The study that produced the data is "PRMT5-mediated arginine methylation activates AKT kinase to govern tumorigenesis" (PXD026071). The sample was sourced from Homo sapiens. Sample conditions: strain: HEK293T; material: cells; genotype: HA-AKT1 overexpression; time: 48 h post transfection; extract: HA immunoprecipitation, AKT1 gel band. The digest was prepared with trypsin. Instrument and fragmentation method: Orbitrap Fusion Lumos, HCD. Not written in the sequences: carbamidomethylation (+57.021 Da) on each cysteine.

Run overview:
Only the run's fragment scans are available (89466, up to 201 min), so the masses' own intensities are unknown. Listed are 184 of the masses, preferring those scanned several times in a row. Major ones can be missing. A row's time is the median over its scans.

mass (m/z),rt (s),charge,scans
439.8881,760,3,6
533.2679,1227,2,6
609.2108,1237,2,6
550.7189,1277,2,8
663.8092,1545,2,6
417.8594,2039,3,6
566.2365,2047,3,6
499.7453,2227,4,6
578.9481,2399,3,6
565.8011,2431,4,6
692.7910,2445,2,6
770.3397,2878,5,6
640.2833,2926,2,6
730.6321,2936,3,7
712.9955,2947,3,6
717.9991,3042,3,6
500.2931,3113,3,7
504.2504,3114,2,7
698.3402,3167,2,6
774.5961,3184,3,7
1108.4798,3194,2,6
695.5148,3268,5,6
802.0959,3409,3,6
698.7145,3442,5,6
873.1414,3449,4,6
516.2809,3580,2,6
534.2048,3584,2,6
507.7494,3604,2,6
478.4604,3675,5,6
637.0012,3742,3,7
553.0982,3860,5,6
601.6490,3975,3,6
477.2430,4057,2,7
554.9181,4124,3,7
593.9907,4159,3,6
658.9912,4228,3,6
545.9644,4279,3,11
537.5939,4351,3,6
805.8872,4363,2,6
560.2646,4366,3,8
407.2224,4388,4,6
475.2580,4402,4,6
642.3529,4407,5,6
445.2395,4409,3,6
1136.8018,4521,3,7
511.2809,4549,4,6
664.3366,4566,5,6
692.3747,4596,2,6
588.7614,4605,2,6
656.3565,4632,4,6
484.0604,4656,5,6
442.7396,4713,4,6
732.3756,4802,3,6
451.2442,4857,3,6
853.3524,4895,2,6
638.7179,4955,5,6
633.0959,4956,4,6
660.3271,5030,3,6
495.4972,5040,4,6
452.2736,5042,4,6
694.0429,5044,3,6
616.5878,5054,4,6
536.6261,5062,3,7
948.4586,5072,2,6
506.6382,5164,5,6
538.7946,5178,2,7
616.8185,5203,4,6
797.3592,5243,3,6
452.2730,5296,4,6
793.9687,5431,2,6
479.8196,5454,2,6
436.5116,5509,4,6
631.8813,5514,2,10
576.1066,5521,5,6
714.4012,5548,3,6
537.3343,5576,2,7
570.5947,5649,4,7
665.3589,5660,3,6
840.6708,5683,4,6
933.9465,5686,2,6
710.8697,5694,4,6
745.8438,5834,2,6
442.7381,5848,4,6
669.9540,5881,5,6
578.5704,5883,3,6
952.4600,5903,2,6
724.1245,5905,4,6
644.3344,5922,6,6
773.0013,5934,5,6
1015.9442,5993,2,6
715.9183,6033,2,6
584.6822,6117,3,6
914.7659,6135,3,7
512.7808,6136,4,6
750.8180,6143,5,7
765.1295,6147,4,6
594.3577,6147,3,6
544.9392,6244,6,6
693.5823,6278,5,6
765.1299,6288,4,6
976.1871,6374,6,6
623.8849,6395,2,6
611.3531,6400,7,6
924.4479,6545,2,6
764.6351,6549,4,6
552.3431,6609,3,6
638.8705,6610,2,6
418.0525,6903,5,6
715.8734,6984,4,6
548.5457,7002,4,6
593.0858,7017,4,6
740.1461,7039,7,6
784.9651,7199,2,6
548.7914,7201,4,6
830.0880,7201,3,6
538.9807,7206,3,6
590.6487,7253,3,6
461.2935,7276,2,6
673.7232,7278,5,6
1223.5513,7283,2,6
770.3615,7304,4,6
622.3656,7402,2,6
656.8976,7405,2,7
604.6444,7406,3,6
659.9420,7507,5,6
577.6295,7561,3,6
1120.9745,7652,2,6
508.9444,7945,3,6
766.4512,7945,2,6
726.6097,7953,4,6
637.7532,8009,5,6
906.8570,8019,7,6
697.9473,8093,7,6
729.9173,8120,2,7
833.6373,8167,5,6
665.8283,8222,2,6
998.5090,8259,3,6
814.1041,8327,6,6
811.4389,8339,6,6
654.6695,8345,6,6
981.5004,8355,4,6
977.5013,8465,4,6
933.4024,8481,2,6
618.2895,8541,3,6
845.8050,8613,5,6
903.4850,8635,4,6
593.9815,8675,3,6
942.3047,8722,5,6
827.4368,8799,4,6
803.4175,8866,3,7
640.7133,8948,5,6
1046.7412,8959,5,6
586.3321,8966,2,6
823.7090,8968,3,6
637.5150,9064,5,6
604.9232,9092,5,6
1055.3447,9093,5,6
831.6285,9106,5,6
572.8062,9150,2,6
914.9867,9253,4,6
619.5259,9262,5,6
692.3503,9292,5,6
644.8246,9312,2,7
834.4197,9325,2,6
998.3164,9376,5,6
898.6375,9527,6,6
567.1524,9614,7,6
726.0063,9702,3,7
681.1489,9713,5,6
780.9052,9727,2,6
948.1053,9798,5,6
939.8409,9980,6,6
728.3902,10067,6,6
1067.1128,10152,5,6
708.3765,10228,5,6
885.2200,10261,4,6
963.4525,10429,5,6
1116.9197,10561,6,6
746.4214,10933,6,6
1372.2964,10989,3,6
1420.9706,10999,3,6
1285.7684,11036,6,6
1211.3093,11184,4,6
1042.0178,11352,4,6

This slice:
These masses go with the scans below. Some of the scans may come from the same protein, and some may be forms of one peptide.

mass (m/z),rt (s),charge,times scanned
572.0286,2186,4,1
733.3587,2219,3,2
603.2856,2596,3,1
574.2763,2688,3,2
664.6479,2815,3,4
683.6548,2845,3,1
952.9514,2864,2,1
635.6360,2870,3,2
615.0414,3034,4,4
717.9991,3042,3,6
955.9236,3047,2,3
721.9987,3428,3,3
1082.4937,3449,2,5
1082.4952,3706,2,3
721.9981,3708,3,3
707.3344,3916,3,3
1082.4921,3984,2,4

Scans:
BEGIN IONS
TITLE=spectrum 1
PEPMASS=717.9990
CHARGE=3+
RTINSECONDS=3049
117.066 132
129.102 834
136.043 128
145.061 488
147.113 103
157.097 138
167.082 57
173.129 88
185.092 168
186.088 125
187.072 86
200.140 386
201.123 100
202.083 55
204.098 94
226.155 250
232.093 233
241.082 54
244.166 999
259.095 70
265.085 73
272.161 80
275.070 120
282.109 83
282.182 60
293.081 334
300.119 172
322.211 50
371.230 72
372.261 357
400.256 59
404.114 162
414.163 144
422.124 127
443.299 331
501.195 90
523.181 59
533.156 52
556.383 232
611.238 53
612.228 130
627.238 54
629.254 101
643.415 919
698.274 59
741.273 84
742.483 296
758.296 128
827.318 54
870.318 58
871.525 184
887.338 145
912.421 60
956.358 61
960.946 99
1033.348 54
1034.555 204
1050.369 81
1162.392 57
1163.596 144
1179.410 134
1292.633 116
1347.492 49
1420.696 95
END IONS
Best hit: SGSPSDNSGAEEM(diox)EVSLAKPK
Match confidence: 90%
Explained peaks: 244.166 [y2]; 643.415 [y6]; 129.102 [y1-H2O]; 145.061 [b2]; 200.140 [internal AK]; 372.261 [y3]; 293.081 [internal EM(diox)]; 443.299 [y4]; 742.483 [y7]; 226.155 [y2-H2O]; 232.093 [b3]; 556.383 [y5]; 1034.555 [y9]; 871.525 [y8]; 300.119 [internal PSD]; 185.092 [internal SP]; 404.114 [internal EEM(diox)-H2O]; 414.163 [internal PSDN]; 1163.596 [y10]; 157.097 [internal SP-CO]; 117.066 [a2]; 422.124 [internal EEM(diox)]; 275.070 [internal EM(diox)-H2O]; 1292.633 [y11]; 147.113 [y1]; 201.123 [internal SL]; 960.946 [y18 2+]; 1420.696 [y13]; 204.098 [a3]; 501.195 [internal PSDNS]; 173.129 [internal SL-CO]; 282.109 [internal PSD-H2O]; 272.161 [internal SLA]; 265.085 [internal EM(diox)-CO]; 371.230 [internal VSLA]; 259.095 [internal EE]; 912.421 [y17 2+]; 400.256 [internal SLAK]; 167.082 [internal SP-H2O]; 202.083 [internal NS]; 241.082 [internal EE-H2O]; 627.238 [b7-H2O]; 322.211 [y6 2+]

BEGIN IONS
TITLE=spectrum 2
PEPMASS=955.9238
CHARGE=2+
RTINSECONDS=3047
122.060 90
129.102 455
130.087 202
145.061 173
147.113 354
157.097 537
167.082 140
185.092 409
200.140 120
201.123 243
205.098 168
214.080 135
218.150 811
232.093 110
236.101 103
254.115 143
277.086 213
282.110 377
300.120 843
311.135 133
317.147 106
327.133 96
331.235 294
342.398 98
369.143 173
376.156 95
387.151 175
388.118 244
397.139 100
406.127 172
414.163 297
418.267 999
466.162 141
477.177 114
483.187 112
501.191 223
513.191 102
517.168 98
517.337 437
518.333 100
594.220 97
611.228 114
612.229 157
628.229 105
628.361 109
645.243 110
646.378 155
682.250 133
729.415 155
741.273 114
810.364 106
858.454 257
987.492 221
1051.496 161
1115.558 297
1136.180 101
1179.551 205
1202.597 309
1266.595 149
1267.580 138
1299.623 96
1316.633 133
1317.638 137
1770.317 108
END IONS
Against scan 1, this peptide measures about 241.14 Da lighter. The peaks in common include that scan's b2, b3 and y1. Shifted by that mass: that scan's y11 to 1051.496 (y9 here), y13 to 1179.551 (y11 here).
Best hit: SGSPSDNSGAEEM(ox)EVSLAK
Match confidence: 99%
Explained peaks: 418.267 [y4]; 300.120 [internal PSD]; 218.150 [y2]; 129.102 [y1-H2O]; 517.337 [y5]; 282.110 [internal PSD-H2O]; 147.113 [y1]; 1202.597 [y12-CH4SO]; 414.163 [internal PSDN]; 1115.558 [y11-CH4SO]; 331.235 [y3]; 858.454 [y8-CH4SO]; 388.118 [internal EEM(ox)-H2O]; 201.123 [y2-NH3]; 501.191 [internal PSDNS]; 1179.551 [y11]; 130.087 [y1-NH3]; 387.151 [internal SPSD]; 145.061 [b2]; 406.127 [internal EEM(ox)]; 1051.496 [y9]; 646.378 [y6]; 729.415 [y7-CH4SO]; 1266.595 [y12]; 1317.638 [y13-CH4SO 13C]; 214.080 [b3-H2O]; 1316.633 [y13-CH4SO]; 311.135 [b4-H2O]; 200.140 [y2-H2O]; 645.243 [b7]; 232.093 [b3]; 628.361 [y6-H2O]; 628.229 [b7-NH3]; 513.191 [b6-H2O]; 376.156 [internal M(ox)EV]

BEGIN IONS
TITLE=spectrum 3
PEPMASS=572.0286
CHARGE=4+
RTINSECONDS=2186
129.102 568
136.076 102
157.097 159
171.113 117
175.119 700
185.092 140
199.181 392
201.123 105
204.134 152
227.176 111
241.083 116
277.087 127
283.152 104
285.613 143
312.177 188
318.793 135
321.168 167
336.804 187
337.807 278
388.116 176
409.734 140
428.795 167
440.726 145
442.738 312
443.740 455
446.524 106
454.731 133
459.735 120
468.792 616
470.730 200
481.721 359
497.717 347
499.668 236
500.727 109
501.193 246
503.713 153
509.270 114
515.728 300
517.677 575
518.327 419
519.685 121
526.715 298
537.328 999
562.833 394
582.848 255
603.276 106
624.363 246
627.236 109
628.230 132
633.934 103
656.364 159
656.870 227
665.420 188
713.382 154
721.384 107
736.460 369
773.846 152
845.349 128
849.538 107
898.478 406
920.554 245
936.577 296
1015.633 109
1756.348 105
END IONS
Best hit: SPSDNSGAEEM(ox)EVSLAKPKHR
Match confidence: 99%
Explained peaks: 537.328 [y4]; 175.119 [y1]; 468.792 [y8 2+]; 518.327 [y9 2+]; 736.460 [y6]; 936.577 [y8]; 582.848 [y10 2+]; 624.363 [y11-CH4SO 2+]; 501.193 [b5]; 656.870 [y11 2+ 13C]; 312.177 [y2]; 665.420 [y5]; 157.097 [a2]; 656.364 [y11 2+]; 185.092 [b2]; 628.230 [b7-NH3]; 627.236 [b7-H2O]; 849.538 [y7]

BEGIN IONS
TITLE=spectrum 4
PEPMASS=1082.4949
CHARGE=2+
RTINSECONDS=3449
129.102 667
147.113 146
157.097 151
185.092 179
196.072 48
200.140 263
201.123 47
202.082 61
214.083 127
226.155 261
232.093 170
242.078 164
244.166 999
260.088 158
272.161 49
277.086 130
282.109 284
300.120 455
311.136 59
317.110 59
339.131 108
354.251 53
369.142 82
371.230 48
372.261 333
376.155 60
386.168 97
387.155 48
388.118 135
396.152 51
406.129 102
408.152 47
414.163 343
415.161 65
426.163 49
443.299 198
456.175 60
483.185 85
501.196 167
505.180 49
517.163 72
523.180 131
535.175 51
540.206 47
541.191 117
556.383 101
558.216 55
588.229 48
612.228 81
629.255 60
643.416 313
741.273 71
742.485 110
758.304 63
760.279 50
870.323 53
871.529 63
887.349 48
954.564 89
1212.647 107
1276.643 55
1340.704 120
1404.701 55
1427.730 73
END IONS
Relative to scan 1, the neutral mass is about 12.00 Da heavier. The peaks in common include scan 1's y1, y2, y3, y4, y5, y6, y7 and y8.
Best hit: (fo)-SGSPSDNSGAEEM(ox)EVSLAKPK
Match confidence: 80%
Also possible: another sequence or form (20%)
Explained peaks: 244.166 [y2]; 129.102 [y1-H2O]; 300.120 [internal PSD]; 414.163 [internal PSDN]; 372.261 [y3]; 643.416 [y6]; 282.109 [internal PSD-H2O]; 226.155 [y2-H2O]; 443.299 [y4]; 232.093 [a3]; 501.196 [internal PSDNS]; 242.078 [b3-H2O]; 260.088 [b3]; 147.113 [y1]; 388.118 [internal EEM(ox)-H2O]; 1340.704 [y13-CH4SO]; 541.191 [b6-H2O]; 742.485 [y7]; 339.131 [b4-H2O]; 1212.647 [y11-CH4SO]; 406.129 [internal EEM(ox)]; 556.383 [y5]; 954.564 [y9-CH4SO]; 871.529 [y8]; 376.155 [internal M(ox)EV]; 317.110 [internal SDN]; 1404.701 [y13]; 1276.643 [y11]; 558.216 [internal PSDNSG]; 354.251 [y3-H2O]; 870.323 [b10-H2O]; 535.175 [internal EEM(ox)E]; 760.279 [b8]; 272.161 [internal SLA]; 426.163 [b5-H2O]; 371.230 [internal VSLA]; 387.155 [internal SPSD]

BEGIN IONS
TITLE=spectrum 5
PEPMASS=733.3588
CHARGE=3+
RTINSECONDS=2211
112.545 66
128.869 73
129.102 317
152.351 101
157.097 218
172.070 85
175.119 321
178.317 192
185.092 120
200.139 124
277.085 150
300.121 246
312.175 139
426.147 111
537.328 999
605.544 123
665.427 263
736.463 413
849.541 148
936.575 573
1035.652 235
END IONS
Relative to scan 3, the neutral mass is about 87.03 Da lighter. The peaks in common include scan 3's y1, y2, y4, y5, y6, y7 and y8.
Best hit: PSDNSGAEEM(ox)EVSLAKPKHR
Match confidence: 99%
Explained peaks: 537.328 [y4]; 936.575 [y8]; 736.463 [y6]; 175.119 [y1]; 665.427 [y5]; 300.121 [b3]; 1035.652 [y9]; 157.097 [a2]; 277.085 [internal EM(ox)]; 849.541 [y7]; 312.175 [y2]; 200.139 [internal AK]; 185.092 [b2]

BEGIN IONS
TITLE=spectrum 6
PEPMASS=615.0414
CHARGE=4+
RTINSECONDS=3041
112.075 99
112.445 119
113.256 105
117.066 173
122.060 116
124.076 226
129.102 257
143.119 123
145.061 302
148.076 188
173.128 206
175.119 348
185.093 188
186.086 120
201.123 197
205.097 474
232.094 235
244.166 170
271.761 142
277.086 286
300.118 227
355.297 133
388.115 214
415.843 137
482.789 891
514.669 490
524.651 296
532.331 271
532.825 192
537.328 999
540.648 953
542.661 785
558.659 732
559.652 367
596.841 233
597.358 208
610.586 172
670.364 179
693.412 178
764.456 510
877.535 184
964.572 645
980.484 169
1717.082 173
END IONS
Relative to scan 2, the neutral mass is about 546.30 Da heavier. Shared peaks include scan 2's b2 and b3. Moved by the same mass: scan 2's y1 to 693.412 (y5 here), y2 to 764.456 (y6 here), y3 to 877.535 (y7 here), y4 to 964.572 (y8 here).
Best hit: SGSPSDNSGAEEM(ox)EVSLAK(fo)PKHR
Match confidence: 85%
Also possible: another sequence or form (15%)
Explained peaks: 537.328 [y4]; 482.789 [y8 2+]; 964.572 [y8]; 764.456 [y6]; 175.119 [y1]; 145.061 [b2]; 532.331 [y9 2+]; 232.094 [b3]; 596.841 [y10 2+]; 300.118 [internal PSD]; 877.535 [y7]; 670.364 [y11 2+]; 693.412 [y5]; 117.066 [a2]

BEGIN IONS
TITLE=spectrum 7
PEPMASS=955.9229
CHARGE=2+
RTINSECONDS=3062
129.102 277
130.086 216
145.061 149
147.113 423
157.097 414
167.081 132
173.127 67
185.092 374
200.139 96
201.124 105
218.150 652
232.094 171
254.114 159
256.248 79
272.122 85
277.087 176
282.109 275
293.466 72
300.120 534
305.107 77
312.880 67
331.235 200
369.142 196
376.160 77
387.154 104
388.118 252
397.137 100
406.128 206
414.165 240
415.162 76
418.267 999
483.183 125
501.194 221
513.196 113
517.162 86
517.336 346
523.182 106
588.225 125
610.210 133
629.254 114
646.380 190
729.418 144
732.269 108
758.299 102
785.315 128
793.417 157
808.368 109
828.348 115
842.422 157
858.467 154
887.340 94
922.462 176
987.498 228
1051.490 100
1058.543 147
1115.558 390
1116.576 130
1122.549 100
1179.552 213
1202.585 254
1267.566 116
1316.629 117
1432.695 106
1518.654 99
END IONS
The same precursor as scan 2 and at about the same time. Recurring here: that scan's y1, y2, y3, y4, y5, y6, y9 and y11.
Best hit: SGSPSDNSGAEEM(ox)EVSLAK
Match confidence: 99%
Explained peaks: 418.267 [y4]; 218.150 [y2]; 300.120 [internal PSD]; 147.113 [y1]; 1115.558 [y11-CH4SO]; 517.336 [y5]; 129.102 [y1-H2O]; 282.109 [internal PSD-H2O]; 388.118 [internal EEM(ox)-H2O]; 414.165 [internal PSDN]; 987.498 [y9-CH4SO]; 501.194 [internal PSDNS]; 130.086 [y1-NH3]; 1179.552 [y11]; 406.128 [internal EEM(ox)]; 331.235 [y3]; 646.380 [y6]; 922.462 [y8]; 232.094 [b3]; 793.417 [y7]; 145.061 [b2]; 1058.543 [y10-CH4SO]; 729.418 [y7-CH4SO]; 1316.629 [y13-CH4SO]; 513.196 [b6-H2O]; 732.269 [b8]; 201.124 [y2-NH3]; 387.154 [internal SPSD]; 1051.490 [y9]; 1122.549 [y10]; 200.139 [y2-H2O]

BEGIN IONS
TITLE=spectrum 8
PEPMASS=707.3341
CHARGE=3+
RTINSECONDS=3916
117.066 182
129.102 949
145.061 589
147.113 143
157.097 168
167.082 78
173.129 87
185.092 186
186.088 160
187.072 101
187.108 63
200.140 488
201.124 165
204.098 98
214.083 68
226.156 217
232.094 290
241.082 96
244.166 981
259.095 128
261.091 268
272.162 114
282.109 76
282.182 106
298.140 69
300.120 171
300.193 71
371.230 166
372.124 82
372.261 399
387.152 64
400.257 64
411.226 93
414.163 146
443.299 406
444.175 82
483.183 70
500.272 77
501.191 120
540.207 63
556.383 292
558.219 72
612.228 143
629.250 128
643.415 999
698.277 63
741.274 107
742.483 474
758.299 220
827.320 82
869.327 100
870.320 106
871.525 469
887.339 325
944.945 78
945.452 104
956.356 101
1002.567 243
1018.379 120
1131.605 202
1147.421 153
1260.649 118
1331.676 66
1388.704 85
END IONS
Compared with scan 1, this peptide measures about 31.99 Da lighter. The peaks in common include scan 1's y1, y2, y3, y4, y5, y6, y7 and y8. Moved by the same mass, divided by the ion's charge: scan 1's y9 to 1002.567, y10 to 1131.605, y11 to 1260.649, y13 to 1388.704, y18 2+ to 944.945.
Best hit: SGSPSDNSGAEEMEVSLAKPK
Match confidence: 99%
Explained peaks: 643.415 [y6]; 244.166 [y2]; 129.102 [y1-H2O]; 145.061 [b2]; 200.140 [internal AK]; 742.483 [y7]; 871.525 [y8]; 443.299 [y4]; 372.261 [y3]; 556.383 [y5]; 232.094 [b3]; 261.091 [internal EM]; 1002.567 [y9]; 226.156 [y2-H2O]; 1131.605 [y10]; 185.092 [internal SP]; 117.066 [a2]; 300.120 [internal PSD]; 157.097 [internal SP-CO]; 371.230 [internal VSLA]; 201.124 [internal SL]; 414.163 [internal PSDN]; 147.113 [y1]; 259.095 [internal EE]; 501.191 [internal PSDNS]; 1260.649 [y11]; 272.162 [internal SLA]; 282.182 [internal VSL-H2O]; 945.452 [y18 2+ 13C]; 204.098 [a3]; 241.082 [internal EE-H2O]; 173.129 [internal SL-CO]; 1388.704 [y13]; 167.082 [internal SP-H2O]; 944.945 [y18 2+]; 282.109 [internal PSD-H2O]; 558.219 [internal PSDNSG]; 300.193 [internal VSL]; 214.083 [b3-H2O]; 400.257 [internal SLAK]; 387.152 [internal SPSD]; 187.108 [internal VS]

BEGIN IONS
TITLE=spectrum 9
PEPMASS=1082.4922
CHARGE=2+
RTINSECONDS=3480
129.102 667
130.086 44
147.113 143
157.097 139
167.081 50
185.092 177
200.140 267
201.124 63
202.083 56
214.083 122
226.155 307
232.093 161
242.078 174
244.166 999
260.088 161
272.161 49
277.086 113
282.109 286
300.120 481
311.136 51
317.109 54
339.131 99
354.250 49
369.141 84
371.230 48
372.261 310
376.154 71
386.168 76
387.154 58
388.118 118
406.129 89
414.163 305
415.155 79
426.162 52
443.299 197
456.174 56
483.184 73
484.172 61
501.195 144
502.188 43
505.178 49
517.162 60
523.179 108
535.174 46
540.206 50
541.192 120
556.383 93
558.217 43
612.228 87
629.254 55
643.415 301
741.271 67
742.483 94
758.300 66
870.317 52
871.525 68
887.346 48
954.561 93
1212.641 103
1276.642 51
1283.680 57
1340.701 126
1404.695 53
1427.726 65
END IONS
Against scan 8, this peptide measures about 43.99 Da heavier. The peaks in common include that scan's y1, y2, y3, y4, y5, y6, y7 and y8.
Best hit: (fo)-SGSPSDNSGAEEM(ox)EVSLAKPK
Match confidence: 80%
Also possible: another sequence or form (20%)
Explained peaks: 244.166 [y2]; 129.102 [y1-H2O]; 300.120 [internal PSD]; 372.261 [y3]; 226.155 [y2-H2O]; 414.163 [internal PSDN]; 643.415 [y6]; 282.109 [internal PSD-H2O]; 443.299 [y4]; 242.078 [b3-H2O]; 232.093 [a3]; 260.088 [b3]; 501.195 [internal PSDNS]; 147.113 [y1]; 1340.701 [y13-CH4SO]; 541.192 [b6-H2O]; 388.118 [internal EEM(ox)-H2O]; 1212.641 [y11-CH4SO]; 339.131 [b4-H2O]; 742.483 [y7]; 954.561 [y9-CH4SO]; 556.383 [y5]; 406.129 [internal EEM(ox)]; 376.154 [internal M(ox)EV]; 871.525 [y8]; 387.154 [internal SPSD]; 1283.680 [y12-CH4SO]; 317.109 [internal SDN]; 1404.695 [y13]; 870.317 [b10-H2O]; 426.162 [b5-H2O]; 1276.642 [y11]; 354.250 [y3-H2O]; 272.161 [internal SLA]; 371.230 [internal VSLA]; 535.174 [internal EEM(ox)E]; 130.086 [y1-NH3]; 558.217 [internal PSDNSG]

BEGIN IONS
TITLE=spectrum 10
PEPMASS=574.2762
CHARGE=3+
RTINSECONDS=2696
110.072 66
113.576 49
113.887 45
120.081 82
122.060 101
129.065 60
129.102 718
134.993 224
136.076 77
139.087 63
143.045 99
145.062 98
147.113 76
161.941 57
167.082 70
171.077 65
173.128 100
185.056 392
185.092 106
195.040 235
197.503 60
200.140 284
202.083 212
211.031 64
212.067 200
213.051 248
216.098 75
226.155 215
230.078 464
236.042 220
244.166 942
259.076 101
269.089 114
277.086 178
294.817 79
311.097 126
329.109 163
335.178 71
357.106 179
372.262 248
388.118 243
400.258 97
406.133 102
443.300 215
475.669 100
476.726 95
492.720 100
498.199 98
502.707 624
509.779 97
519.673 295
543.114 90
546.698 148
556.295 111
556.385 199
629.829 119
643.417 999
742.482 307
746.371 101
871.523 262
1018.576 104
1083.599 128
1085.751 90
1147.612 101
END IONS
Compared with scan 8, the neutral mass is about 399.17 Da lighter. The peaks in common include that scan's y1, y2, y3, y4, y5, y6, y7 and y8.
Best hit: DNSGAEEM(ox)EVSLAKPK
Match confidence: 99%
Explained peaks: 643.417 [y6]; 244.166 [y2]; 129.102 [y1-H2O]; 230.078 [b2]; 742.482 [y7]; 200.140 [internal AK]; 871.523 [y8]; 213.051 [b2-NH3]; 372.262 [y3]; 443.300 [y4]; 226.155 [y2-H2O]; 202.083 [a2]; 212.067 [b2-H2O]; 556.385 [y5]; 357.106 [b4-NH3]; 277.086 [internal EM(ox)]; 629.829 [y11-H2O 2+]; 1018.576 [y9]; 1147.612 [y10]; 259.076 [internal EM(ox)-H2O]; 746.371 [y14 2+]; 145.062 [internal SG]; 400.258 [internal SLAK]; 509.779 [y9 2+]; 147.113 [y1]; 216.098 [internal SGA]; 129.065 [internal GA]

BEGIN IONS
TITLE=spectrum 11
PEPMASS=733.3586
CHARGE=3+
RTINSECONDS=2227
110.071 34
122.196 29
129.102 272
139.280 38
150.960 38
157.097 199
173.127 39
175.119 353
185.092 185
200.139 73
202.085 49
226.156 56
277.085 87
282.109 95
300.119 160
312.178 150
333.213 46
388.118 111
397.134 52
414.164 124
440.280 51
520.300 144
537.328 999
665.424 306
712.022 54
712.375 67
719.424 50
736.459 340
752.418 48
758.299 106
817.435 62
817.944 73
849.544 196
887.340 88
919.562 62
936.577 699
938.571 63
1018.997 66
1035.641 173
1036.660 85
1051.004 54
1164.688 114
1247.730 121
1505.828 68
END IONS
The same precursor as scan 5 and at about the same time. The peaks in common include that scan's y1, y2, y4, y5, y6, y7, y8 and y9.
Best hit: PSDNSGAEEM(ox)EVSLAKPKHR
Match confidence: 99%
Explained peaks: 537.328 [y4]; 936.577 [y8]; 175.119 [y1]; 736.459 [y6]; 665.424 [y5]; 157.097 [a2]; 849.544 [y7]; 185.092 [b2]; 1035.641 [y9]; 300.119 [b3]; 312.178 [y2]; 520.300 [y4-NH3]; 414.164 [b4]; 1247.730 [y11-CH4SO]; 1164.688 [y10]; 758.299 [b8]; 282.109 [b3-H2O]; 887.340 [b9]; 277.085 [internal EM(ox)]; 200.139 [internal AK]; 712.375 [y12-NH3 2+]; 226.156 [internal KP]; 712.022 [prec-CH4SO 3+]; 1051.004 [y19 2+]; 397.134 [b4-NH3]; 440.280 [y3]; 719.424 [y6-NH3]; 333.213 [y5 2+]; 110.071 [imm H]

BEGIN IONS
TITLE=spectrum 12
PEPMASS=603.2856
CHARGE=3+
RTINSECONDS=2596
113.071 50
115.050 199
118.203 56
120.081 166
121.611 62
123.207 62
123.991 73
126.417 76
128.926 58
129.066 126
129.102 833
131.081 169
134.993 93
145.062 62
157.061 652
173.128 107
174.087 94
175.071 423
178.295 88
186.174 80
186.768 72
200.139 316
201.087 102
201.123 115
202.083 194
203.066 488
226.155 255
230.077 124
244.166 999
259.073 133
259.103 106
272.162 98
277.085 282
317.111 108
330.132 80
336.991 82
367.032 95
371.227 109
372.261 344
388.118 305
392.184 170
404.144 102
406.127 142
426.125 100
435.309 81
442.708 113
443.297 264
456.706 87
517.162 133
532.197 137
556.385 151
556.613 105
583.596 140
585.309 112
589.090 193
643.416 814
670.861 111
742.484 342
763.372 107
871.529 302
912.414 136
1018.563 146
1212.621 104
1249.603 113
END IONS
Against scan 10, the neutral mass is about 87.03 Da heavier. The peaks in common include scan 10's y2, y3, y4, y5, y6, y7, y8 and y9. Shifted by that mass: that scan's b2 to 317.111 (b3 here).
Best hit: SDNSGAEEM(ox)EVSLAKPK
Match confidence: 99%
Explained peaks: 244.166 [y2]; 129.102 [y1-H2O]; 643.416 [y6]; 203.066 [b2]; 175.071 [a2]; 372.261 [y3]; 742.484 [y7]; 388.118 [internal EEM(ox)-H2O]; 871.529 [y8]; 443.297 [y4]; 226.155 [y2-H2O]; 556.385 [y5]; 1018.563 [y9]; 406.127 [internal EEM(ox)]; 532.197 [b6]; 317.111 [b3]; 259.103 [internal NSG]; 404.144 [b4]; 272.162 [internal SLA]; 330.132 [internal AEE]

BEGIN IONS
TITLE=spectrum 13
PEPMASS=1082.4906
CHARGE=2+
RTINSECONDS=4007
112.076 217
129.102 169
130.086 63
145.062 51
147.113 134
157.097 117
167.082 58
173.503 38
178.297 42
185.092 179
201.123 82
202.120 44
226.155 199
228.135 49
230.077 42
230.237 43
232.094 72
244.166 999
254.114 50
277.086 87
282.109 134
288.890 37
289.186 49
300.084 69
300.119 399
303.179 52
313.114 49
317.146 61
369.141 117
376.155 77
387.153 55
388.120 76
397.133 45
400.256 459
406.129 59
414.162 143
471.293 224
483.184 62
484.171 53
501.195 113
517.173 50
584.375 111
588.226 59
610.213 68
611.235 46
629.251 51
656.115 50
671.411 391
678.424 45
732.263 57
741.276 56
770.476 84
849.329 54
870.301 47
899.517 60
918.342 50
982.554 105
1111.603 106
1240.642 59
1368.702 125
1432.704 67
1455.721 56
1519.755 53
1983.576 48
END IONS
Against scan 6, this peptide measures about 293.17 Da lighter. Recurring here: that scan's b2 and b3. Moved by the same mass: that scan's y4 to 244.166 (y2 here), y6 to 471.293 (y4 here), y7 to 584.375 (y5 here), y8 to 671.411 (y6 here).
Best hit: SGSPSDNSGAEEM(ox)EVSLAK(fo)PK
Match confidence: 90%
Explained peaks: 244.166 [y2]; 400.256 [y3]; 300.119 [internal PSD]; 671.411 [y6]; 471.293 [y4]; 226.155 [y2-H2O]; 129.102 [y1-H2O]; 414.162 [internal PSDN]; 282.109 [internal PSD-H2O]; 147.113 [y1]; 1368.702 [y13-CH4SO]; 501.195 [internal PSDNS]; 584.375 [y5]; 1111.603 [y10-CH4SO]; 982.554 [y9-CH4SO]; 770.476 [y7]; 376.155 [internal M(ox)EV]; 388.120 [internal EEM(ox)-H2O]; 232.094 [b3]; 1432.704 [y13]; 130.086 [y1-NH3]; 899.517 [y8]; 406.129 [internal EEM(ox)]; 1240.642 [y11-CH4SO]; 387.153 [internal SPSD]; 1519.755 [y14]; 145.062 [b2]

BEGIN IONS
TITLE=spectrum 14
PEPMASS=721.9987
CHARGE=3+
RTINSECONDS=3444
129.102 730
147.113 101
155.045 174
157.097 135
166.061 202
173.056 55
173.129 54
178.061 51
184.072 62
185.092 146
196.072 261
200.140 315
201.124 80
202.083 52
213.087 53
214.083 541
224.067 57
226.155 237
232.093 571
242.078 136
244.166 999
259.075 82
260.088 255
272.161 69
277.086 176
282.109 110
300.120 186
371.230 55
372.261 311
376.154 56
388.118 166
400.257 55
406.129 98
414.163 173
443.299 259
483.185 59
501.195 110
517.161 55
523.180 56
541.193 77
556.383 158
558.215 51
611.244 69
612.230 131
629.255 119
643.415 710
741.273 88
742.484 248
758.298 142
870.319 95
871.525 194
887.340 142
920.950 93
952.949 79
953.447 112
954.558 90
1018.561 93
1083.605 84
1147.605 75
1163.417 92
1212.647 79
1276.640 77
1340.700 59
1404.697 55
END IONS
Relative to scan 8, the neutral mass is about 43.99 Da heavier. Recurring here: that scan's y1, y2, y3, y4, y5, y6, y7 and y8.
Best hit: (fo)-SGSPSDNSGAEEM(ox)EVSLAKPK
Match confidence: 85%
Also possible: another sequence or form (15%)
Explained peaks: 244.166 [y2]; 129.102 [y1-H2O]; 643.415 [y6]; 232.093 [a3]; 200.140 [internal AK]; 372.261 [y3]; 443.299 [y4]; 260.088 [b3]; 742.484 [y7]; 226.155 [y2-H2O]; 871.525 [y8]; 300.120 [internal PSD]; 277.086 [internal EM(ox)]; 155.045 [b2-H2O]; 414.163 [internal PSDN]; 388.118 [internal EEM(ox)-H2O]; 556.383 [y5]; 185.092 [internal SP]; 242.078 [b3-H2O]; 157.097 [internal SP-CO]; 953.447 [y18 2+ 13C]; 501.195 [internal PSDNS]; 282.109 [internal PSD-H2O]; 147.113 [y1]; 406.129 [internal EEM(ox)]; 870.319 [b10-H2O]; 1018.561 [y9]; 920.950 [y18-CH4SO 2+]; 954.558 [y9-CH4SO]; 1083.605 [y10-CH4SO]; 259.075 [internal EM(ox)-H2O]; 201.124 [internal SL]; 952.949 [y18 2+]; 1212.647 [y11-CH4SO]; 541.193 [b6-H2O]; 1276.640 [y11]; 1147.605 [y10]; 272.161 [internal SLA]; 184.072 [internal NS-H2O]; 1340.700 [y13-CH4SO]; 376.154 [internal M(ox)EV]; 173.056 [b2]; 1404.697 [y13]; 371.230 [internal VSLA]; 400.257 [internal SLAK]; 173.129 [internal SL-CO]; 202.083 [internal NS]; 558.215 [internal PSDNSG]

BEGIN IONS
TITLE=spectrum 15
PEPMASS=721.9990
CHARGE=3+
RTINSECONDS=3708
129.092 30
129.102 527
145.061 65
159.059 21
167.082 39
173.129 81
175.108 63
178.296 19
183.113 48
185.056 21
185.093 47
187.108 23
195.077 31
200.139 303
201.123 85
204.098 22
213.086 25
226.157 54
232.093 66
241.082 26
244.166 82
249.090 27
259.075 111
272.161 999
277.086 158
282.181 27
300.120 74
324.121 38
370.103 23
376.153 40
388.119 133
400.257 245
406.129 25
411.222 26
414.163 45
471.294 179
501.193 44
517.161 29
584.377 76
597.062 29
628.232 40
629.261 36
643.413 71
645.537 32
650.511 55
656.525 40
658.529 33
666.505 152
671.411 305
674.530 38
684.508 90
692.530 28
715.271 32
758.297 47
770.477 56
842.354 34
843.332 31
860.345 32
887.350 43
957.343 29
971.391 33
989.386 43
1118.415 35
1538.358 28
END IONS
The same neutral mass as scan 13, in a different charge state, but 5 min earlier. Recurring here: that scan's b2, b3, y2, y3, y4, y5, y6 and y7.
Best hit: SGSPSDNSGAEEM(ox)EVSLAK(fo)PK
Match confidence: 85%
Also possible: SGSPSDNSGAEEM(ox)EVSLAKPK(fo) (5%)
These differ only in where the modification sits.
Explained peaks under the best match: 272.161 [internal SLA]; 129.102 [y1-H2O]; 671.411 [y6]; 400.257 [y3]; 471.294 [y4]; 388.119 [internal EEM(ox)-H2O]; 244.166 [y2]; 584.377 [y5]; 300.120 [internal PSD]; 232.093 [b3]; 145.061 [b2]; 770.477 [y7]; 226.157 [y2-H2O]; 414.163 [internal PSDN]; 501.193 [internal PSDNS]; 989.386 [b11]; 376.153 [internal M(ox)EV]; 628.232 [b7-NH3]; 1118.415 [b12]; 860.345 [b10]; 406.129 [internal EEM(ox)]; 204.098 [a3]

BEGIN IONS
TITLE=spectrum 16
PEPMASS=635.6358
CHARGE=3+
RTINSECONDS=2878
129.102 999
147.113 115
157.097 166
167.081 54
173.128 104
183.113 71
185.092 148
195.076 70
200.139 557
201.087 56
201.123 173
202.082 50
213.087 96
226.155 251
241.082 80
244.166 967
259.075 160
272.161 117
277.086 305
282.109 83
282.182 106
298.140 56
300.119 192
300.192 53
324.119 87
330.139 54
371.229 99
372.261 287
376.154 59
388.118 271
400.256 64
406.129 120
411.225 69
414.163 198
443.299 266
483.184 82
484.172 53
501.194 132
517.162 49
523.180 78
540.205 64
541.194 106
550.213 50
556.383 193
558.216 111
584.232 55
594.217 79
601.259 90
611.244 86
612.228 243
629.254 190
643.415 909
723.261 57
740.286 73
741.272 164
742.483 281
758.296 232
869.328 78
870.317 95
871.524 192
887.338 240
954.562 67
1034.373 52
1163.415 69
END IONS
Compared with scan 12, the neutral mass is about 97.05 Da heavier. Recurring here: scan 12's y2, y3, y4, y5, y6, y7 and y8. Moved by the same mass: that scan's b2 to 300.119 (b3 here), b3 to 414.163 (b4 here), b4 to 501.194 (b5 here), b6 to 629.254 (b7 here).
Best hit: PSDNSGAEEM(ox)EVSLAKPK
Match confidence: 99%
Explained peaks: 129.102 [y1-H2O]; 244.166 [y2]; 643.415 [y6]; 200.139 [internal AK]; 277.086 [internal EM(ox)]; 372.261 [y3]; 742.483 [y7]; 388.118 [internal EEM(ox)-H2O]; 443.299 [y4]; 226.155 [y2-H2O]; 612.228 [b7-NH3]; 887.338 [b9]; 758.296 [b8]; 414.163 [b4]; 556.383 [y5]; 871.524 [y8]; 300.119 [b3]; 629.254 [b7]; 201.123 [internal SL]; 157.097 [a2]; 741.272 [b8-NH3]; 259.075 [internal EM(ox)-H2O]; 185.092 [b2]; 501.194 [b5]; 406.129 [internal EEM(ox)]; 272.161 [internal SLA]; 147.113 [y1]; 558.216 [b6]; 541.194 [b6-NH3]; 282.182 [internal VSL-H2O]; 173.128 [internal SL-CO]; 371.229 [internal VSLA]; 870.317 [b9-NH3]; 601.259 [a7]; 611.244 [b7-H2O]; 282.109 [b3-H2O]; 483.184 [b5-H2O]; 869.328 [b9-H2O]; 740.286 [b8-H2O]; 183.113 [internal SL-H2O]; 1163.415 [b11]; 954.562 [y9-CH4SO]; 400.256 [internal SLAK]; 540.205 [b6-H2O]; 376.154 [internal M(ox)EV]; 201.087 [internal AE]; 167.081 [b2-H2O]; 330.139 [internal NSGA]; 300.192 [internal VSL]; 484.172 [b5-NH3]; 1034.373 [b10]; 202.082 [internal NS]

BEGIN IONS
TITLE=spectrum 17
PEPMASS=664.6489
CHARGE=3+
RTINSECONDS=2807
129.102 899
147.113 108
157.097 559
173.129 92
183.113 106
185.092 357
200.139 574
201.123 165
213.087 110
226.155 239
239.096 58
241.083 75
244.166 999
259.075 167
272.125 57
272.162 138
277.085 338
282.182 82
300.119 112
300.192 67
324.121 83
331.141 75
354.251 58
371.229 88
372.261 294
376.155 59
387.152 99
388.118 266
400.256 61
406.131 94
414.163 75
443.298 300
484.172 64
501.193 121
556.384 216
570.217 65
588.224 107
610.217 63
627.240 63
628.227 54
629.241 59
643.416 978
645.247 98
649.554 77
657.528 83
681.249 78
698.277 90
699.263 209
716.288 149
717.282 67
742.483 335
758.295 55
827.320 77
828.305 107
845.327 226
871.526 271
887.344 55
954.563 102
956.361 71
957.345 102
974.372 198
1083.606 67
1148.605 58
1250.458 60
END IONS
Relative to scan 16, this peptide measures about 87.04 Da heavier. Shared peaks include that scan's y1, y2, y3, y4, y5, y6, y7 and y8. Moved by the same mass: that scan's b2 to 272.125 (b3 here), b3 to 387.152 (b4 here), b4 to 501.193 (b5 here), b5 to 588.224 (b6 here), b6 to 645.247 (b7 here).
Best hit: SPSDNSGAEEM(ox)EVSLAKPK
Match confidence: 85%
Also possible: PSSDNSGAEEM(ox)EVSLAKPK (15%)
These differ by one swap of neighbours.
Explained peaks under the best match: 244.166 [y2]; 643.416 [y6]; 129.102 [y1-H2O]; 200.139 [internal AK]; 157.097 [a2]; 185.092 [b2]; 277.085 [internal EM(ox)]; 742.483 [y7]; 443.298 [y4]; 372.261 [y3]; 871.526 [y8]; 388.118 [internal EEM(ox)-H2O]; 226.155 [y2-H2O]; 845.327 [b9]; 556.384 [y5]; 699.263 [b8-NH3]; 974.372 [b10]; 259.075 [internal EM(ox)-H2O]; 201.123 [internal SL]; 716.288 [b8]; 272.162 [internal SLA]; 501.193 [b5]; 300.119 [internal PSD]; 147.113 [y1]; 588.224 [b6]; 828.305 [b9-NH3]; 183.113 [internal SL-H2O]; 954.563 [y9-CH4SO]; 957.345 [b10-NH3]; 387.152 [b4]; 645.247 [b7]; 406.131 [internal EEM(ox)]; 173.129 [internal SL-CO]; 698.277 [b8-H2O]; 371.229 [internal VSLA]; 282.182 [internal VSL-H2O]; 827.320 [b9-H2O]; 414.163 [internal PSDN]; 956.361 [b10-H2O]; 300.192 [internal VSL]; 1083.606 [y10-CH4SO]; 570.217 [b6-H2O]; 484.172 [b5-NH3]; 627.240 [b7-H2O]; 400.256 [internal SLAK]; 1250.458 [b12]; 376.155 [internal M(ox)EV]; 354.251 [y3-H2O]; 272.125 [b3]; 628.227 [b7-NH3]

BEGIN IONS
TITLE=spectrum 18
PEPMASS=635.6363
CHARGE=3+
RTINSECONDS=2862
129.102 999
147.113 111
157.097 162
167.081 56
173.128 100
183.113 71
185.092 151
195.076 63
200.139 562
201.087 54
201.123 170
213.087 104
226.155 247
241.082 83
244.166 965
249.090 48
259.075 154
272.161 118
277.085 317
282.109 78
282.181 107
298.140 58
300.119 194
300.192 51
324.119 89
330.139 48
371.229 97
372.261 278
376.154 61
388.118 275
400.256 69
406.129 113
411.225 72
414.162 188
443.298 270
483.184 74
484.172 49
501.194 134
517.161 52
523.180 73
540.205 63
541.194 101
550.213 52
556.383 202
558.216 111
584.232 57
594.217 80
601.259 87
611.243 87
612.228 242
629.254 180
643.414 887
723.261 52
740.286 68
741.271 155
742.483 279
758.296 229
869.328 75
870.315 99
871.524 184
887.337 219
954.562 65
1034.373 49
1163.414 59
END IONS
The same precursor as scan 16 and at about the same time. Recurring here: that scan's y1, y2, y3, y4, y5, y6, y7 and y8.
Best hit: PSDNSGAEEM(ox)EVSLAKPK
Match confidence: 99%
Explained peaks: 129.102 [y1-H2O]; 244.166 [y2]; 643.414 [y6]; 200.139 [internal AK]; 277.085 [internal EM(ox)]; 742.483 [y7]; 372.261 [y3]; 388.118 [internal EEM(ox)-H2O]; 443.298 [y4]; 226.155 [y2-H2O]; 612.228 [b7-NH3]; 758.296 [b8]; 887.337 [b9]; 556.383 [y5]; 300.119 [b3]; 414.162 [b4]; 871.524 [y8]; 629.254 [b7]; 201.123 [internal SL]; 157.097 [a2]; 741.271 [b8-NH3]; 259.075 [internal EM(ox)-H2O]; 185.092 [b2]; 501.194 [b5]; 272.161 [internal SLA]; 406.129 [internal EEM(ox)]; 147.113 [y1]; 558.216 [b6]; 282.181 [internal VSL-H2O]; 541.194 [b6-NH3]; 173.128 [internal SL-CO]; 870.315 [b9-NH3]; 371.229 [internal VSLA]; 601.259 [a7]; 611.243 [b7-H2O]; 282.109 [b3-H2O]; 869.328 [b9-H2O]; 483.184 [b5-H2O]; 183.113 [internal SL-H2O]; 400.256 [internal SLAK]; 740.286 [b8-H2O]; 954.562 [y9-CH4SO]; 540.205 [b6-H2O]; 376.154 [internal M(ox)EV]; 1163.414 [b11]; 167.081 [b2-H2O]; 201.087 [internal AE]; 300.192 [internal VSL]; 1034.373 [b10]; 484.172 [b5-NH3]; 249.090 [internal EM(ox)-CO]; 330.139 [internal NSGA]

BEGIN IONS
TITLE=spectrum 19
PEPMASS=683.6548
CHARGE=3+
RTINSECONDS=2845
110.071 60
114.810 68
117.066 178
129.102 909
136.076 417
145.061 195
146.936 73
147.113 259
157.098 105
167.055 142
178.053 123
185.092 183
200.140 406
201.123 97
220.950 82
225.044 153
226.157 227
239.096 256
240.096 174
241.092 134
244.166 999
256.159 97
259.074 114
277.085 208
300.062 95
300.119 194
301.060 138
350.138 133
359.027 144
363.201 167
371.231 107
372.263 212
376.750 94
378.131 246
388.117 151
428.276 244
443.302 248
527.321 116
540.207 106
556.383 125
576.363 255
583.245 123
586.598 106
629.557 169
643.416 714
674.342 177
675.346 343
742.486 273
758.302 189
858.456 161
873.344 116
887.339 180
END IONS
Compared with scan 17, this peptide measures about 57.02 Da heavier. The peaks in common include scan 17's y1, y2, y3, y4, y5, y6 and y7.
Best hit: GSPSDNSGAEEM(ox)EVSLAKPK
Match confidence: 90%
Explained peaks: 244.166 [y2]; 129.102 [y1-H2O]; 643.416 [y6]; 742.486 [y7]; 147.113 [y1]; 443.302 [y4]; 226.157 [y2-H2O]; 372.263 [y3]; 145.061 [b2]; 300.119 [internal PSD]; 117.066 [a2]; 674.342 [y12 2+]; 556.383 [y5]; 371.231 [internal VSLA]; 540.207 [b6-H2O]

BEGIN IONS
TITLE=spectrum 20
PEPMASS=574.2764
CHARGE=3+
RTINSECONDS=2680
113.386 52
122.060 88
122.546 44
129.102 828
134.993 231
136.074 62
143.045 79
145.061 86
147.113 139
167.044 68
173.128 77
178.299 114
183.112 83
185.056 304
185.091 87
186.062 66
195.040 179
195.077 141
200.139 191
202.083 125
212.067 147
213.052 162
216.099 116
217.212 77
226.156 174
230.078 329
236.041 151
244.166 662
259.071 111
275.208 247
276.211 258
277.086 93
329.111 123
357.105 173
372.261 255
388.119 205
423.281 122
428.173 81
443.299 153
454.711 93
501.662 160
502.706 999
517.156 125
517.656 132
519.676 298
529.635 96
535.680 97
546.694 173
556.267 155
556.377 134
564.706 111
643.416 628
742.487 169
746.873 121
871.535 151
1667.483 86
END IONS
Same precursor as scan 10 and at about the same time. Recurring here: scan 10's b2, y1, y2, y3, y4, y5, y6 and y7.
Best hit: DNSGAEEM(ox)EVSLAKPK
Match confidence: 99%
Explained peaks: 129.102 [y1-H2O]; 244.166 [y2]; 643.416 [y6]; 230.078 [b2]; 372.261 [y3]; 226.156 [y2-H2O]; 357.105 [b4-NH3]; 742.487 [y7]; 213.052 [b2-NH3]; 443.299 [y4]; 212.067 [b2-H2O]; 147.113 [y1]; 556.377 [y5]; 202.083 [a2]; 216.099 [internal SGA]

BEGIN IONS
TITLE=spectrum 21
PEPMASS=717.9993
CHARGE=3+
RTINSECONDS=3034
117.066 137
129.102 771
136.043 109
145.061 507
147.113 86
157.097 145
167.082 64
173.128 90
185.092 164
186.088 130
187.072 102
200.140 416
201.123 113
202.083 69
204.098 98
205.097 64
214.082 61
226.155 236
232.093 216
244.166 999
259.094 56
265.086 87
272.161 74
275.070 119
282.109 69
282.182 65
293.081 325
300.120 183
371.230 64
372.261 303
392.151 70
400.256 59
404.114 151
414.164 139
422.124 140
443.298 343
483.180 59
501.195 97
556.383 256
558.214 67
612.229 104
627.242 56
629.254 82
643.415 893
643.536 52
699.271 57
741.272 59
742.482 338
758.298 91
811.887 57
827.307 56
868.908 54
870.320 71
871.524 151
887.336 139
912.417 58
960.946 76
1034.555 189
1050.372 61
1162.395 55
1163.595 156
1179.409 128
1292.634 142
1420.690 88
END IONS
Same precursor as scan 1 and at about the same time. Recurring here: that scan's y7, y8, y9, y10, y11, y13, y17 2+ and y18 2+.
Best hit: SGSPSDNSGAEEM(diox)EVSLAKPK
Match confidence: 90%
Explained peaks: 244.166 [y2]; 643.415 [y6]; 129.102 [y1-H2O]; 145.061 [b2]; 200.140 [internal AK]; 443.298 [y4]; 742.482 [y7]; 293.081 [internal EM(diox)]; 372.261 [y3]; 556.383 [y5]; 226.155 [y2-H2O]; 232.093 [b3]; 1034.555 [y9]; 300.120 [internal PSD]; 185.092 [internal SP]; 1163.595 [y10]; 871.524 [y8]; 404.114 [internal EEM(diox)-H2O]; 157.097 [internal SP-CO]; 1292.634 [y11]; 422.124 [internal EEM(diox)]; 414.164 [internal PSDN]; 117.066 [a2]; 275.070 [internal EM(diox)-H2O]; 201.123 [internal SL]; 204.098 [a3]; 501.195 [internal PSDNS]; 173.128 [internal SL-CO]; 1420.690 [y13]; 265.086 [internal EM(diox)-CO]; 147.113 [y1]; 960.946 [y18 2+]; 272.161 [internal SLA]; 392.151 [internal M(diox)EV]; 282.109 [internal PSD-H2O]; 202.083 [internal NS]; 558.214 [internal PSDNSG]; 371.230 [internal VSLA]; 167.082 [internal SP-H2O]; 214.082 [b3-H2O]; 400.256 [internal SLAK]; 912.417 [y17 2+]; 259.094 [internal EE]; 627.242 [b7-H2O]; 868.908 [y16 2+]

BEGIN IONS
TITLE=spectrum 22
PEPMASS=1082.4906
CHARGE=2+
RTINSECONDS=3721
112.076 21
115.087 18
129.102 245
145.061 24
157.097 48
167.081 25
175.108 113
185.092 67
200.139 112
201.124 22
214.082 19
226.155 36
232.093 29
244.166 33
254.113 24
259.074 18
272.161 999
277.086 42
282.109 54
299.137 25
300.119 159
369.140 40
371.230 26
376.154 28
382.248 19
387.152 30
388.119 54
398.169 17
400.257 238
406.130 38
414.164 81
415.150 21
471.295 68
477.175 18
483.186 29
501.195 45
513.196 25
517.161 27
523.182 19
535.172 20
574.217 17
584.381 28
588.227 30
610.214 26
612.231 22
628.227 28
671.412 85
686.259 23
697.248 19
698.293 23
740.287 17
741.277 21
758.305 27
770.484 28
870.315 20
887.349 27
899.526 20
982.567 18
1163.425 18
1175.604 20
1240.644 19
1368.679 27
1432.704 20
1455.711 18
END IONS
The same precursor as scan 13, but 5 min earlier. The peaks in common include scan 13's y2, y3, y4, y5, y6, y7, y8 and y13.
Best hit: SGSPSDNSGAEEM(ox)EVSLAK(fo)PK
Match confidence: 85%
Also possible: another sequence or form (15%)
Explained peaks: 129.102 [y1-H2O]; 400.257 [y3]; 671.412 [y6]; 471.295 [y4]; 226.155 [y2-H2O]; 244.166 [y2]; 232.093 [b3]; 628.227 [b7-NH3]; 584.381 [y5]; 770.484 [y7]; 513.196 [b6-H2O]; 145.061 [b2]; 899.526 [y8]; 1432.704 [y13]; 1175.604 [y10]; 1240.644 [y11-CH4SO]; 382.248 [y3-H2O]; 214.082 [b3-H2O]; 982.567 [y9-CH4SO]; 398.169 [b5-H2O]

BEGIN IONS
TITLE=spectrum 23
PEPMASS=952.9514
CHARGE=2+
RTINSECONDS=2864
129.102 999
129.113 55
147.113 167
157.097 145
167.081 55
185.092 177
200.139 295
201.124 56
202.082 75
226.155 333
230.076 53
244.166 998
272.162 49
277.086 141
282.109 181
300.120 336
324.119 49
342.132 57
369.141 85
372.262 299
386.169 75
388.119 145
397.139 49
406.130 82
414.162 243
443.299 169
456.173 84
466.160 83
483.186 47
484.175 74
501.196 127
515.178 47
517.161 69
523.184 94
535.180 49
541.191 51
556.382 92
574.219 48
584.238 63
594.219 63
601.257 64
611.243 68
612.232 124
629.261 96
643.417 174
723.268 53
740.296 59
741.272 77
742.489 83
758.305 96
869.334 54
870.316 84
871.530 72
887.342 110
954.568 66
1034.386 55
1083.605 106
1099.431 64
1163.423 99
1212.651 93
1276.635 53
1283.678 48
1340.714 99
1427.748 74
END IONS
Same neutral mass as scan 18, in a different charge state and at about the same time. The peaks in common include that scan's y1, y2, y3, y4, y5, y6, y7 and y8.
Best hit: PSDNSGAEEM(ox)EVSLAKPK
Match confidence: 99%
Explained peaks: 129.102 [y1-H2O]; 244.166 [y2]; 300.120 [b3]; 226.155 [y2-H2O]; 372.262 [y3]; 200.139 [internal AK]; 414.162 [b4]; 282.109 [b3-H2O]; 185.092 [b2]; 643.417 [y6]; 443.299 [y4]; 147.113 [y1]; 388.119 [internal EEM(ox)-H2O]; 157.097 [a2]; 277.086 [internal EM(ox)]; 501.196 [b5]; 612.232 [b7-NH3]; 887.342 [b9]; 1083.605 [y10-CH4SO]; 1340.714 [y13-CH4SO]; 1163.423 [b11]; 758.305 [b8]; 629.261 [b7]; 1212.651 [y11-CH4SO]; 556.382 [y5]; 870.316 [b9-NH3]; 742.489 [y7]; 406.130 [internal EEM(ox)]; 741.272 [b8-NH3]; 386.169 [a4]; 202.082 [internal NS]; 484.175 [b5-NH3]; 1427.748 [y14-CH4SO]; 871.530 [y8]; 611.243 [b7-H2O]; 954.568 [y9-CH4SO]; 601.257 [a7]; 740.296 [b8-H2O]; 201.124 [internal SL]; 1034.386 [b10]; 167.081 [b2-H2O]; 869.334 [b9-H2O]; 1276.635 [y11]; 230.076 [internal DN]; 541.191 [b6-NH3]; 397.139 [b4-NH3]; 272.162 [internal SLA]; 483.186 [b5-H2O]

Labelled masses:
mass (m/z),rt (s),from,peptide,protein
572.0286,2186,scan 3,SPSDNSGAEEM(ox)EVSLAKPKHR,AKT1
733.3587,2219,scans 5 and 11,PSDNSGAEEM(ox)EVSLAKPKHR,AKT1
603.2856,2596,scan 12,SDNSGAEEM(ox)EVSLAKPK,AKT1
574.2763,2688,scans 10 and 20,DNSGAEEM(ox)EVSLAKPK,AKT1
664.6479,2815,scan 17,SPSDNSGAEEM(ox)EVSLAKPK,AKT1
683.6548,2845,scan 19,GSPSDNSGAEEM(ox)EVSLAKPK,AKT1
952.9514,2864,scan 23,PSDNSGAEEM(ox)EVSLAKPK,AKT1
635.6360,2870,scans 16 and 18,PSDNSGAEEM(ox)EVSLAKPK,AKT1
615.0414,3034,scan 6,SGSPSDNSGAEEM(ox)EVSLAK(fo)PKHR,AKT1
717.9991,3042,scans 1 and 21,SGSPSDNSGAEEM(diox)EVSLAKPK,AKT1
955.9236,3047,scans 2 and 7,SGSPSDNSGAEEM(ox)EVSLAK,AKT1
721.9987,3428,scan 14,(fo)-SGSPSDNSGAEEM(ox)EVSLAKPK,AKT1
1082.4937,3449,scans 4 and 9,(fo)-SGSPSDNSGAEEM(ox)EVSLAKPK (uncertain),"AKT1, if the peptide is right"
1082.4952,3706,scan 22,SGSPSDNSGAEEM(ox)EVSLAK(fo)PK,AKT1
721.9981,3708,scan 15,SGSPSDNSGAEEM(ox)EVSLAK(fo)PK (site uncertain),AKT1
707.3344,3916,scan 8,SGSPSDNSGAEEMEVSLAKPK,AKT1
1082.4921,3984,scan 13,SGSPSDNSGAEEM(ox)EVSLAK(fo)PK,AKT1

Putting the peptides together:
- Scans 1, 2, 3, 5, 6, 7, 8, 10, 11, 12, 13, 14, 15, 16, 17, 18, 19, 20, 21, 22 and 23: 10 peptides of RAC-alpha serine/threonine-protein kinase (AKT1, P31749). These scans cover residues 122-144 of its 480 residues. Scans 4 and 9 may belong here too.